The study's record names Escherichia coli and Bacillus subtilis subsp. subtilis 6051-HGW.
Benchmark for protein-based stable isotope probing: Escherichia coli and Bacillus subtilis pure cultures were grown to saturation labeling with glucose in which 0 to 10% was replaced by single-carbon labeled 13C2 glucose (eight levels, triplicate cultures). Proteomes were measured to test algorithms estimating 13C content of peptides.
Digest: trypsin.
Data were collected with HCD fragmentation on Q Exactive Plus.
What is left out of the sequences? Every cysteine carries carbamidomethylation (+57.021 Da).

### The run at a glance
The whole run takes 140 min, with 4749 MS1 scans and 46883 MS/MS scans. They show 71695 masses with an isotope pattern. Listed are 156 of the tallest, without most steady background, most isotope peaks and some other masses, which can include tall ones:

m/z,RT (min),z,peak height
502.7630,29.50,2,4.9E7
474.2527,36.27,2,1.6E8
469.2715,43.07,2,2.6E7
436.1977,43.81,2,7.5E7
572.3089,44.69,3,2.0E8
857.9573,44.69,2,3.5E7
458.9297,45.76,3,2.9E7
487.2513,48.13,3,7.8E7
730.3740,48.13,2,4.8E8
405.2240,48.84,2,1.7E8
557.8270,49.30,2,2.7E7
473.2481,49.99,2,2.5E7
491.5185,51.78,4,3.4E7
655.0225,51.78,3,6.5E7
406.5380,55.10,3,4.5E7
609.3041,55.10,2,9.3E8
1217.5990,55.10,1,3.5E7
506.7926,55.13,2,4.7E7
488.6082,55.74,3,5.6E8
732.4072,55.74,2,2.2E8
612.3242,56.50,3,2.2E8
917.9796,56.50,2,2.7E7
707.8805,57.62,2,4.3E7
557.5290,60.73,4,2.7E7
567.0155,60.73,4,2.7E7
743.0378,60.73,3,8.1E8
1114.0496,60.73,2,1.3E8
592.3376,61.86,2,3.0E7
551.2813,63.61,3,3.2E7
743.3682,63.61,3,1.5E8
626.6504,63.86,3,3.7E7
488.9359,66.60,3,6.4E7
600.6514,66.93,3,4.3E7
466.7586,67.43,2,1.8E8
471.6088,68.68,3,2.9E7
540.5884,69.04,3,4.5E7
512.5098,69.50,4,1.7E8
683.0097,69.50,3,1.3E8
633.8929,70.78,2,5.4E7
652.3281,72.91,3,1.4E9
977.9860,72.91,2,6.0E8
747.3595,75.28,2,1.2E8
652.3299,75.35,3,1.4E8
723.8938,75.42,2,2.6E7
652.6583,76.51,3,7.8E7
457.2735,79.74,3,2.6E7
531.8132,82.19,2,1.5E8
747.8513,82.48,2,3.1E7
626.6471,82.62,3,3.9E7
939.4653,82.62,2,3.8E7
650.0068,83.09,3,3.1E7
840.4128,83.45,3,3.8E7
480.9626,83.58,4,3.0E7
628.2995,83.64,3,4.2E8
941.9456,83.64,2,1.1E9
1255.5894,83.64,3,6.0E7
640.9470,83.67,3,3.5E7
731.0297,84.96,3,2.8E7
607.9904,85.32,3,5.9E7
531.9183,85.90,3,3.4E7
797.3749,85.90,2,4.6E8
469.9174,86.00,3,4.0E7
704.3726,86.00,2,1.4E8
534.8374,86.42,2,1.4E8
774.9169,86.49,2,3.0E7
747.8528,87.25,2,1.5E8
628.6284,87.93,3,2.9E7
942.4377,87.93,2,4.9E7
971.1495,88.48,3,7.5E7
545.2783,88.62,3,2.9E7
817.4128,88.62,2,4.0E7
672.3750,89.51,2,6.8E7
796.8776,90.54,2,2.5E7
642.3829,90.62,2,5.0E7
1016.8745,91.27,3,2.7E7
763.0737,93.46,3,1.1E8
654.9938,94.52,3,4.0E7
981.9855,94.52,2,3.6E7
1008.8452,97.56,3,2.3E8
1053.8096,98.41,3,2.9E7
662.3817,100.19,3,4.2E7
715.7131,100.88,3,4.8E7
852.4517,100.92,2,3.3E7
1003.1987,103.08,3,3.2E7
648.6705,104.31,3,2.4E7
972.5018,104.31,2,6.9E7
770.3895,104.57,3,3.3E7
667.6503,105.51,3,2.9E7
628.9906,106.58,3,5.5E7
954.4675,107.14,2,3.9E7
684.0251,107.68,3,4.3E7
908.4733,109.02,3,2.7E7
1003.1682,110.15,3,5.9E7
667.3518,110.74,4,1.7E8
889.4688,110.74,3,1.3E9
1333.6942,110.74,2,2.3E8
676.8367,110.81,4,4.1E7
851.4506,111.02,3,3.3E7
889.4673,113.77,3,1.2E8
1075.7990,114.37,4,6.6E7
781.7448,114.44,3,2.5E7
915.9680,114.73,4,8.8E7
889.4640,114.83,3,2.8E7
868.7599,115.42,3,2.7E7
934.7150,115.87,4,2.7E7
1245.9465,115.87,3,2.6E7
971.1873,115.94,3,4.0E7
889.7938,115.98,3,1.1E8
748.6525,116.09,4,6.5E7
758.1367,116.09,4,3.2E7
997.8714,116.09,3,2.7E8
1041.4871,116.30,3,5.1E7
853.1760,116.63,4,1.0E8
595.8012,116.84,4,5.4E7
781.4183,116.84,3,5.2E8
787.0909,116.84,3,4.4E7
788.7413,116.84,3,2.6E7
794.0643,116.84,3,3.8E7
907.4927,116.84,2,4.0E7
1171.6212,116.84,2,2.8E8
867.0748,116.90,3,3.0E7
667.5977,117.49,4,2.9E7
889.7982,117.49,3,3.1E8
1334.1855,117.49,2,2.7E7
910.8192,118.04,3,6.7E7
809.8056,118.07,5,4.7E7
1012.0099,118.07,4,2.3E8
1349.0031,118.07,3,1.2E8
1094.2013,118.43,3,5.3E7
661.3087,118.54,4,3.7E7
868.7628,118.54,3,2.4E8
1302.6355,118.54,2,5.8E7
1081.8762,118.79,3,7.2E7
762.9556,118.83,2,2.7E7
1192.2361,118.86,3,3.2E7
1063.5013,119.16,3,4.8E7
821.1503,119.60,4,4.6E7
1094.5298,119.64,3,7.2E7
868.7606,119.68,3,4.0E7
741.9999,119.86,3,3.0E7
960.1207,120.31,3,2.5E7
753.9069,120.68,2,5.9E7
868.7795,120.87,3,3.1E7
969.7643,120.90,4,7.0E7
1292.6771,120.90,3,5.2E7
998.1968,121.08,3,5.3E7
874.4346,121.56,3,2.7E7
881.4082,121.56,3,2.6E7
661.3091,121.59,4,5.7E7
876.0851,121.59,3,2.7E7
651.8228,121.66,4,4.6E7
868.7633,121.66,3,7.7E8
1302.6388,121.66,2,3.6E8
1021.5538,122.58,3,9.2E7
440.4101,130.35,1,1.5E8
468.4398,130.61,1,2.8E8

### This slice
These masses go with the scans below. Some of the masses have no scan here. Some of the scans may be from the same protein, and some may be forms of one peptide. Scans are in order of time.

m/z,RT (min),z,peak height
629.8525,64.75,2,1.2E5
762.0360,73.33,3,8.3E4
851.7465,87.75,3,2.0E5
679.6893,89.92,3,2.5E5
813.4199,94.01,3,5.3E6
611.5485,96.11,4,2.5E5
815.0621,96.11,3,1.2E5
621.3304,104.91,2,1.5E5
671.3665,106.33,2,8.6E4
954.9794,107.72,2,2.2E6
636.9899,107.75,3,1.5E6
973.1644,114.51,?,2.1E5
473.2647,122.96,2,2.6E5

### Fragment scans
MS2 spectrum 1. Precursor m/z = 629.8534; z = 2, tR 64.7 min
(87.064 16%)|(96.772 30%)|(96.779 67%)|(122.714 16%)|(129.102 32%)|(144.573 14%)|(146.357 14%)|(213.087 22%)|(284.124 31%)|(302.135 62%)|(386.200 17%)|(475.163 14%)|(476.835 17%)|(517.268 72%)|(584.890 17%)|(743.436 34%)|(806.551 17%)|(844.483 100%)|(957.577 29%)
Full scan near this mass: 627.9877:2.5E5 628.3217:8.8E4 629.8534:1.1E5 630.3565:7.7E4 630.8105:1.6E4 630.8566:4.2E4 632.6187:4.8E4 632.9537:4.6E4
Peptide: ETAITILNQQK
Confidence: good
Source protein: Methylthioribose-1-phosphate isomerase (mtnA, O31662)
Annotated peaks:
m/z 517.268: y4
m/z 743.436: y6
m/z 844.483: y7
m/z 957.577: y8
m/z 302.135: b3
m/z 129.102: y1-H2O
m/z 386.200: y3-NH3
m/z 213.087: b2-H2O
m/z 284.124: b3-H2O

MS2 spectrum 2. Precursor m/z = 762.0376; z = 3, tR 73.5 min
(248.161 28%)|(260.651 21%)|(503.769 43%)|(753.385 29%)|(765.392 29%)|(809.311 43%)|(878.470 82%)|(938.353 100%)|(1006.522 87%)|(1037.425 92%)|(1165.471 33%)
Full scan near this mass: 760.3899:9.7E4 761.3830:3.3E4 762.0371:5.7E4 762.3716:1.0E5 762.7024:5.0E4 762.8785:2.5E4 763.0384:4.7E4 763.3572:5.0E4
Peptide: TNLVHEAIQIQVEDEETCR
Confidence: good
Source protein: Methylthioribose-1-phosphate isomerase (mtnA, O31662)
Annotated peaks:
m/z 809.311: y6
m/z 938.353: y7
m/z 1037.425: y8
m/z 1165.471: y9
m/z 765.392: b7
m/z 878.470: b8
m/z 1006.522: b9
m/z 503.769: b9^2+

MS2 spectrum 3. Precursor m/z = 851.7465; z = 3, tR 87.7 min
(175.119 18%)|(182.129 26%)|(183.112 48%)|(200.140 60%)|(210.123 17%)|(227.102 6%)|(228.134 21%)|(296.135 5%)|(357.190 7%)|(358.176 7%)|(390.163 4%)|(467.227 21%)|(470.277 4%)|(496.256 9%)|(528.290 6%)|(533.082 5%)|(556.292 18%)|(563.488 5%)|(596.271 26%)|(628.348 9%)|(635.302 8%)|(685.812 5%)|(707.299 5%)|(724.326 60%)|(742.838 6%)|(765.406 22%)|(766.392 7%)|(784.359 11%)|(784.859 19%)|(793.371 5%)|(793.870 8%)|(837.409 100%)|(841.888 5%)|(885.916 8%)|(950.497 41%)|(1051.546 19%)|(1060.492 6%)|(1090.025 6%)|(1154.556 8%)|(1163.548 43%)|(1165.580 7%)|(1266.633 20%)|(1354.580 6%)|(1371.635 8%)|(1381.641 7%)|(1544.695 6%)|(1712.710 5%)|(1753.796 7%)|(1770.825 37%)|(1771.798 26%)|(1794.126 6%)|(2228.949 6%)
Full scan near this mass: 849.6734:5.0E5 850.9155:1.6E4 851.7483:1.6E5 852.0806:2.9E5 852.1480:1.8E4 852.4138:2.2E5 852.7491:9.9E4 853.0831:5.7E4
Peptide: QVFLTGHPEYDTNTLLQEYER
Confidence: firm
Source protein: Homoserine O-acetyltransferase (metAA, P54167)
Annotated peaks:
m/z 175.119: y1
m/z 467.227: y3
m/z 596.271: y4
m/z 724.326: y5
m/z 837.409: y6
m/z 950.497: y7
m/z 1051.546: y8
m/z 1165.580: y9
m/z 1266.633: y10
m/z 1381.641: y11
m/z 1544.695: y12
m/z 1770.825: y14
m/z 885.916: y14^2+
m/z 1090.025: y18^2+
m/z 1163.548: y19^2+
m/z 228.134: b2
m/z 707.299: y5-NH3
m/z 1753.796: y14-NH3
m/z 210.123: b2-H2O
m/z 357.190: b3-H2O
m/z 358.176: b3-NH3
m/z 470.277: b4-H2O
m/z 628.348: b6-H2O
m/z 765.406: b7-H2O
m/z 766.392: b7-NH3
m/z 496.256: b9-H2O^2+
m/z 1154.556: b10-H2O
m/z 635.302: b11-H2O^2+
m/z 1371.635: b12-NH3
m/z 685.812: b12-H2O^2+
m/z 742.838: b13-H2O^2+
m/z 793.371: b14-H2O^2+
m/z 793.870: b14-NH3^2+
m/z 200.140: a2
m/z 227.102: int(PE)
m/z 296.135: int(TGH)
m/z 390.163: int(PEY)

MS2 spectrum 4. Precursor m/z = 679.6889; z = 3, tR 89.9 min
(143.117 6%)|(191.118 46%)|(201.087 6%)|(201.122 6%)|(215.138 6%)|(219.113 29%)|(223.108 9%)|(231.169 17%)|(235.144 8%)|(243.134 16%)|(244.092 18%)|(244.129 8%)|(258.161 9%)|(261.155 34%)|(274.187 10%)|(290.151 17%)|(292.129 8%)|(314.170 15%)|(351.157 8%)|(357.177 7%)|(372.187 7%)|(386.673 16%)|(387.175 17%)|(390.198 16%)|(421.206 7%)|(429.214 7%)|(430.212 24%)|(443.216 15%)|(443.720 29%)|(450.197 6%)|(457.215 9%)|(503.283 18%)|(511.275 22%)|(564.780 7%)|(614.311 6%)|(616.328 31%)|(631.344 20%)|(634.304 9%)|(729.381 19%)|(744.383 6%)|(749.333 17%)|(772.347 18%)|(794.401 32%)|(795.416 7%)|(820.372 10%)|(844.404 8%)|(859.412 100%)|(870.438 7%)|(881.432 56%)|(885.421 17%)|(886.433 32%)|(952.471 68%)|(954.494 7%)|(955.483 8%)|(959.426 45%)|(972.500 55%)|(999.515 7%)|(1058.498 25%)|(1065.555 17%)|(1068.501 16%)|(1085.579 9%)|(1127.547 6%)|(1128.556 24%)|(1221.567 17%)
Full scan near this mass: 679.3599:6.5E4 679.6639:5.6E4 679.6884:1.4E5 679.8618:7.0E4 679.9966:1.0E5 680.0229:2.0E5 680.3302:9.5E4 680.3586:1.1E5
Peptide: KDTGTIQDLLASYQLENK
Confidence: firm
Source protein: Sulfur carrier protein ThiS (thiS, O31617)
Annotated peaks:
m/z 261.155: y2
m/z 390.198: y3
m/z 503.283: y4
m/z 631.344: y5
m/z 794.401: y6
m/z 881.432: y7
m/z 952.471: y8
m/z 1065.555: y9
m/z 244.129: b2
m/z 616.328: b6
m/z 744.383: b7
m/z 859.412: b8
m/z 430.212: b8^2+
m/z 972.500: b9
m/z 1085.579: b10
m/z 372.187: y3-H2O
m/z 614.311: y5-NH3
m/z 421.206: b8-H2O^2+
m/z 954.494: b9-H2O
m/z 215.138: int(TI)
m/z 243.134: int(LE)
m/z 244.092: int(QD)
m/z 292.129: int(YQ)
m/z 357.177: int(IQD)
m/z 450.197: int(ASYQ)

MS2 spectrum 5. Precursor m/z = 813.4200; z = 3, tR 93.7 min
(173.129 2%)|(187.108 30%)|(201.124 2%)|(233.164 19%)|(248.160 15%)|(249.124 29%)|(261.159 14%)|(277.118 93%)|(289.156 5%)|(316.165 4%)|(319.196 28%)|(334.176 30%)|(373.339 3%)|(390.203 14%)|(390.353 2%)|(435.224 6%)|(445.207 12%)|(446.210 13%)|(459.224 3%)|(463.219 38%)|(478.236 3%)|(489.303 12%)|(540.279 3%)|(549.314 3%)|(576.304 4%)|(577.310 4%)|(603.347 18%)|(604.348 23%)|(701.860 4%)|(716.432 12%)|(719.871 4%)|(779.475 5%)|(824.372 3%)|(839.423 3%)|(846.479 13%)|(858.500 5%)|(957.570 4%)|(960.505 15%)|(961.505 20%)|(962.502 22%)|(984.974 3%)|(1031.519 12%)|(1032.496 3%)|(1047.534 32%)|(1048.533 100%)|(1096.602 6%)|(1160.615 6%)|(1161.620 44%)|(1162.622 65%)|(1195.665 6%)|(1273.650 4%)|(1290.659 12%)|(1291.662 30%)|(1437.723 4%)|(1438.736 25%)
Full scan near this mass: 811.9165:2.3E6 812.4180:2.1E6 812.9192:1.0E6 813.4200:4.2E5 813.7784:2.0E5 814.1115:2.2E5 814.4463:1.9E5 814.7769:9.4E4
Peptide: unknown
Some peaks fit a peptide that may have been co-isolated: SVFEISDEINGLATK/2 at m/z 811.92, with b2 187.108, y2 248.160, y3 319.196, b3 334.176, b4 463.219, y5 489.303, b5 576.304, y6 603.347, y7 716.432, y9 960.505, y10 1047.534, y11 1160.615

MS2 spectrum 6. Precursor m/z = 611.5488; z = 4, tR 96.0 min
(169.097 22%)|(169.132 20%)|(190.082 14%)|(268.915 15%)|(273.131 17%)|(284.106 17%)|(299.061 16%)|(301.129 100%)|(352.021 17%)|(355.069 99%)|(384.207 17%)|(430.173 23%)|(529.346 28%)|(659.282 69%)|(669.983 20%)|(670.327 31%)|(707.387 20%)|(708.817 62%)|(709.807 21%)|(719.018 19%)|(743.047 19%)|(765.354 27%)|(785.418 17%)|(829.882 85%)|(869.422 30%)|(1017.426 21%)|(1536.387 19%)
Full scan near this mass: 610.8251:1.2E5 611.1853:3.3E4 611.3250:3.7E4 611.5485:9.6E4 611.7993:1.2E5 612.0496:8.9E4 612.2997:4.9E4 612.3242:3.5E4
Peptide: YHEVELCDRDVIEIVHFVGGG
Confidence: good
Source protein: Sulfur carrier protein ThiS (thiS, O31617)
Annotated peaks:
m/z 190.082: y3
m/z 785.418: y8
m/z 301.129: b2
m/z 430.173: b3
m/z 659.282: b10^2+
m/z 708.817: b11^2+
m/z 765.354: b12^2+
m/z 829.882: b13^2+
m/z 669.983: b16^3+
m/z 719.018: b17^3+
m/z 273.131: a2

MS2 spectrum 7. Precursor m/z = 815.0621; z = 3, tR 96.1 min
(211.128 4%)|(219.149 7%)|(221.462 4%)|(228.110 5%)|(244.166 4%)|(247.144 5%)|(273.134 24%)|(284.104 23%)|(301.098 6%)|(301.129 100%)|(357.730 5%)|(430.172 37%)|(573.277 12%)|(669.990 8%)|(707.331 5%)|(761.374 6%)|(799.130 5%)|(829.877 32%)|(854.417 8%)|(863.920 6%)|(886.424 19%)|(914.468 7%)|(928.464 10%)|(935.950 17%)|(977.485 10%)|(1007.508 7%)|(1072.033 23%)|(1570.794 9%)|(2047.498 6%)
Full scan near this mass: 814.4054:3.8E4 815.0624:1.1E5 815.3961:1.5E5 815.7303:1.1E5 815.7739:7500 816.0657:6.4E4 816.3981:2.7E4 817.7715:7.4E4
The same neutral mass as scan 6, at another charge and at about the same time. Shared peaks include scan 6's b2, b3 and b13^2+.
Peptide: YHEVELCDRDVIEIVHFVGGG
Confidence: good
Source protein: Sulfur carrier protein ThiS (thiS, O31617)
Annotated peaks:
m/z 573.277: y6
m/z 914.468: y9
m/z 1007.508: y18^2+
m/z 1072.033: y19^2+
m/z 301.129: b2
m/z 430.172: b3
m/z 829.877: b13^2+
m/z 886.424: b14^2+
m/z 935.950: b15^2+
m/z 273.134: a2
m/z 219.149: int(FV-CO)
m/z 247.144: int(FV)

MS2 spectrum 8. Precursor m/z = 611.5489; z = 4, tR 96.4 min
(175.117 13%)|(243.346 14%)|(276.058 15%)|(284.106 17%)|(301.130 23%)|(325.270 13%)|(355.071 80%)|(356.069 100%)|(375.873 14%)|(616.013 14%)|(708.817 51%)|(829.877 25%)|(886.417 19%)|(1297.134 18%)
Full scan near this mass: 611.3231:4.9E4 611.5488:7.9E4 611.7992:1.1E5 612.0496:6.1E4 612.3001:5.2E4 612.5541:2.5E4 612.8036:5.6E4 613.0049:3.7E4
The same precursor as scan 6 and at about the same time. The peaks in common include that scan's b2, b11^2+ and b13^2+.
Peptide: YHEVELCDRDVIEIVHFVGGG
Confidence: tentative
Source protein: Sulfur carrier protein ThiS (thiS, O31617), if the peptide is right
Annotated peaks:
m/z 301.130: b2
m/z 708.817: b11^2+
m/z 829.877: b13^2+
m/z 886.417: b14^2+

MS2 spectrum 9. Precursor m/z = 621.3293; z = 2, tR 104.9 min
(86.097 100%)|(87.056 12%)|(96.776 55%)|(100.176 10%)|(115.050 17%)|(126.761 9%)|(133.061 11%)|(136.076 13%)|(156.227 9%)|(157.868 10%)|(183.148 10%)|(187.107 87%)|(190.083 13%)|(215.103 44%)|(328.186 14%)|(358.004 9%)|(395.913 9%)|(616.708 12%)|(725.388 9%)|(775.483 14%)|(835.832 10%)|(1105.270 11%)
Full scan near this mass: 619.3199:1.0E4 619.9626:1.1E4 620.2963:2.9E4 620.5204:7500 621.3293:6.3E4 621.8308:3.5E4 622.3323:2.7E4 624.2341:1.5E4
Peptide: DVIEIVHFVGGG
Confidence: good
Source protein: Sulfur carrier protein ThiS (thiS, O31617)
Annotated peaks:
m/z 133.061: y2
m/z 190.083: y3
m/z 215.103: b2
m/z 328.186: b3
m/z 115.050: y2-H2O
m/z 187.107: a2
m/z 86.097: imm L/I

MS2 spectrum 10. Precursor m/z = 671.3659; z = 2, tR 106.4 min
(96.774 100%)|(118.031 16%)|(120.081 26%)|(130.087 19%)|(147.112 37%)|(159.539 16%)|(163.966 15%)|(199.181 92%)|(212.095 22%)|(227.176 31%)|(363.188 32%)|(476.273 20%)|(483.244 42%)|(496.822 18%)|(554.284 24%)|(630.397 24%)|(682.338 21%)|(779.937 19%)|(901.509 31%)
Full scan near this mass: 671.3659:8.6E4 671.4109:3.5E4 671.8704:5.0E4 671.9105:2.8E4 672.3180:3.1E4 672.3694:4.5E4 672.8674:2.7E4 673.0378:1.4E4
Peptide: unknown

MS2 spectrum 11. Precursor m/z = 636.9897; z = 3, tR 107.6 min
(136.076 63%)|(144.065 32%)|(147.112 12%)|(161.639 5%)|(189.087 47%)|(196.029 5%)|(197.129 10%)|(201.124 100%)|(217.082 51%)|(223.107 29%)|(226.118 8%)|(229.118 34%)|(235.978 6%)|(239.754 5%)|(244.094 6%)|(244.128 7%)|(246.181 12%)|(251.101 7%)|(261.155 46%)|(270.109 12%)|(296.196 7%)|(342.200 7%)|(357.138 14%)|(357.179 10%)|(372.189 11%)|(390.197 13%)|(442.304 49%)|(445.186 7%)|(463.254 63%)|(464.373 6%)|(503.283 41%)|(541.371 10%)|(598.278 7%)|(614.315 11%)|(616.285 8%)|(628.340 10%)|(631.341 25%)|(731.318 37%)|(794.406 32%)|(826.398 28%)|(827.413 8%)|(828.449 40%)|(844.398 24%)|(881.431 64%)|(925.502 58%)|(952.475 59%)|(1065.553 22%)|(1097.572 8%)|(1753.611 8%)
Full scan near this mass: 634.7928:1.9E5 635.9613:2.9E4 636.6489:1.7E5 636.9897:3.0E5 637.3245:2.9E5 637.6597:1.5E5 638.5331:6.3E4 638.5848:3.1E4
Relative to scan 4, this peptide measures about 128.10 Da lighter. The peaks in common include scan 4's y2, y3, y4, y5, y6, y7, y8 and y9. Shifted by that mass: scan 4's b7 to 616.285 (b6 here), b8 to 731.318 (b7 here), b9 to 844.398 (b8 here).
Peptide: DTGTIQDLLASYQLENK
Confidence: firm
Source protein: Sulfur carrier protein ThiS (thiS, O31617)
Annotated peaks:
m/z 147.112: y1
m/z 261.155: y2
m/z 390.197: y3
m/z 503.283: y4
m/z 631.341: y5
m/z 794.406: y6
m/z 881.431: y7
m/z 952.475: y8
m/z 1065.553: y9
m/z 217.082: b2
m/z 616.285: b6
m/z 731.318: b7
m/z 844.398: b8
m/z 244.128: y2-NH3
m/z 372.189: y3-H2O
m/z 614.315: y5-NH3
m/z 357.138: b4-H2O
m/z 598.278: b6-H2O
m/z 826.398: b8-H2O
m/z 189.087: a2
m/z 223.107: int(SY-CO)
m/z 244.094: int(QD)
m/z 251.101: int(SY)
m/z 136.076: imm Y
Likely interfering peptide: DLLSEYDFPGDDVPVVK/3 at m/z 636.65, with b2 229.118, y2 246.181, b3 342.200, y4 442.304, y5 541.371, y8 828.449, y9 925.502

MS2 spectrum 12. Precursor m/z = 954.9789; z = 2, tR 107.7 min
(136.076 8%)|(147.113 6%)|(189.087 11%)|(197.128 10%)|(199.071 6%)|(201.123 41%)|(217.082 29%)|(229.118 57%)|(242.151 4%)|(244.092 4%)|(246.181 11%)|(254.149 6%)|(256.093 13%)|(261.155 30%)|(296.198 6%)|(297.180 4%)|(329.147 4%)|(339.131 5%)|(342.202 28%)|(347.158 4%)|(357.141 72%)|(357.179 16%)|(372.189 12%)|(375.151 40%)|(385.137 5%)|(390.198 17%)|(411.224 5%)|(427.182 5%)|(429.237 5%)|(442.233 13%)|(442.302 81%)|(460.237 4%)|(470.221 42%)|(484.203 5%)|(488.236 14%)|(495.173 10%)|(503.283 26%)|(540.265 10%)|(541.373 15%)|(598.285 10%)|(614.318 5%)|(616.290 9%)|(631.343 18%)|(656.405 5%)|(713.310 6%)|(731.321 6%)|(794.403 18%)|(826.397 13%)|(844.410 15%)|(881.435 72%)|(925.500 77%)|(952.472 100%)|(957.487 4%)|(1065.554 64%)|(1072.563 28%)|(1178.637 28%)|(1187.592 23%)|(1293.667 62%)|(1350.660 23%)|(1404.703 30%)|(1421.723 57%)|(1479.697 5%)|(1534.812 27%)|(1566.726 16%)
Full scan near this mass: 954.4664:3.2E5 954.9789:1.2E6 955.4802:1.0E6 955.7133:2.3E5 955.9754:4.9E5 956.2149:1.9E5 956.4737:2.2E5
Same neutral mass as scan 11, in a different charge state and at about the same time. Recurring here: scan 11's y2, y3, y4, y5, y6, y7, y8 and y9.
Peptide: DTGTIQDLLASYQLENK
Confidence: firm
Source protein: Sulfur carrier protein ThiS (thiS, O31617)
Annotated peaks:
m/z 147.113: y1
m/z 261.155: y2
m/z 390.198: y3
m/z 503.283: y4
m/z 631.343: y5
m/z 794.403: y6
m/z 881.435: y7
m/z 952.472: y8
m/z 1065.554: y9
m/z 1178.637: y10
m/z 1293.667: y11
m/z 1421.723: y12
m/z 1534.812: y13
m/z 217.082: b2
m/z 375.151: b4
m/z 488.236: b5
m/z 616.290: b6
m/z 731.321: b7
m/z 844.410: b8
m/z 957.487: b9
m/z 372.189: y3-H2O
m/z 614.318: y5-NH3
m/z 1404.703: y12-NH3
m/z 199.071: b2-H2O
m/z 256.093: b3-H2O
m/z 357.141: b4-H2O
m/z 470.221: b5-H2O
m/z 598.285: b6-H2O
m/z 713.310: b7-H2O
m/z 826.397: b8-H2O
m/z 189.087: a2
m/z 347.158: a4
m/z 460.237: a5
m/z 242.151: int(IQ)
m/z 244.092: int(QD)
m/z 357.179: int(IQD)
m/z 136.076: imm Y
Likely interfering peptide: DLLSEYDFPGDDVPVVK/2 at m/z 954.47, with b2 229.118, y2 246.181, b3 342.202, b4 429.237, y4 442.302, y5 541.373, y9 925.500, y10 1072.563, y11 1187.592, y12 1350.660, y13 1479.697, y14 1566.726

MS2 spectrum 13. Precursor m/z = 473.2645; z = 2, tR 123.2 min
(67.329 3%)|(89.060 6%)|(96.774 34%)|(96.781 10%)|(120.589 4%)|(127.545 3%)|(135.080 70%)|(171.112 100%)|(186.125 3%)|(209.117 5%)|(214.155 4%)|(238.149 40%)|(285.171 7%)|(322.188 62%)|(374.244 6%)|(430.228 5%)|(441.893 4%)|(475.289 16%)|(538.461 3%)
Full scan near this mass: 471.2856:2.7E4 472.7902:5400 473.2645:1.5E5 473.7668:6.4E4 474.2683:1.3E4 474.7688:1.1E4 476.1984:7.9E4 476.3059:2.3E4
Peptide: no confident match

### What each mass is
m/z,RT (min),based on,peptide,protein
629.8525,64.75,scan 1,ETAITILNQQK,mtnA
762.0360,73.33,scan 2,TNLVHEAIQIQVEDEETCR,mtnA
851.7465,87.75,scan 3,QVFLTGHPEYDTNTLLQEYER,metAA
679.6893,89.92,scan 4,KDTGTIQDLLASYQLENK,thiS
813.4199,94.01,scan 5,not assigned,-
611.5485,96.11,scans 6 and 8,YHEVELCDRDVIEIVHFVGGG,thiS
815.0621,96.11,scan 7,YHEVELCDRDVIEIVHFVGGG,thiS
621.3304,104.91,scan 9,DVIEIVHFVGGG,thiS
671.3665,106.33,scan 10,not assigned,-
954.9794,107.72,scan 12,DTGTIQDLLASYQLENK,thiS
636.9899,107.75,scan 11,DTGTIQDLLASYQLENK,thiS
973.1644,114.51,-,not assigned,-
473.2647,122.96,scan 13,not assigned,-

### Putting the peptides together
- Scans 1 and 2: 2 peptides of Methylthioribose-1-phosphate isomerase (mtnA, O31662). These scans cover residues 15-25 and 122-140 of its 353 residues.
- Scans 4, 6, 7, 9, 11 and 12: 4 peptides of Sulfur carrier protein ThiS (thiS, O31617). These scans cover residues 13-30 and 46-66 of its 66 residues. Scan 8 may belong here too.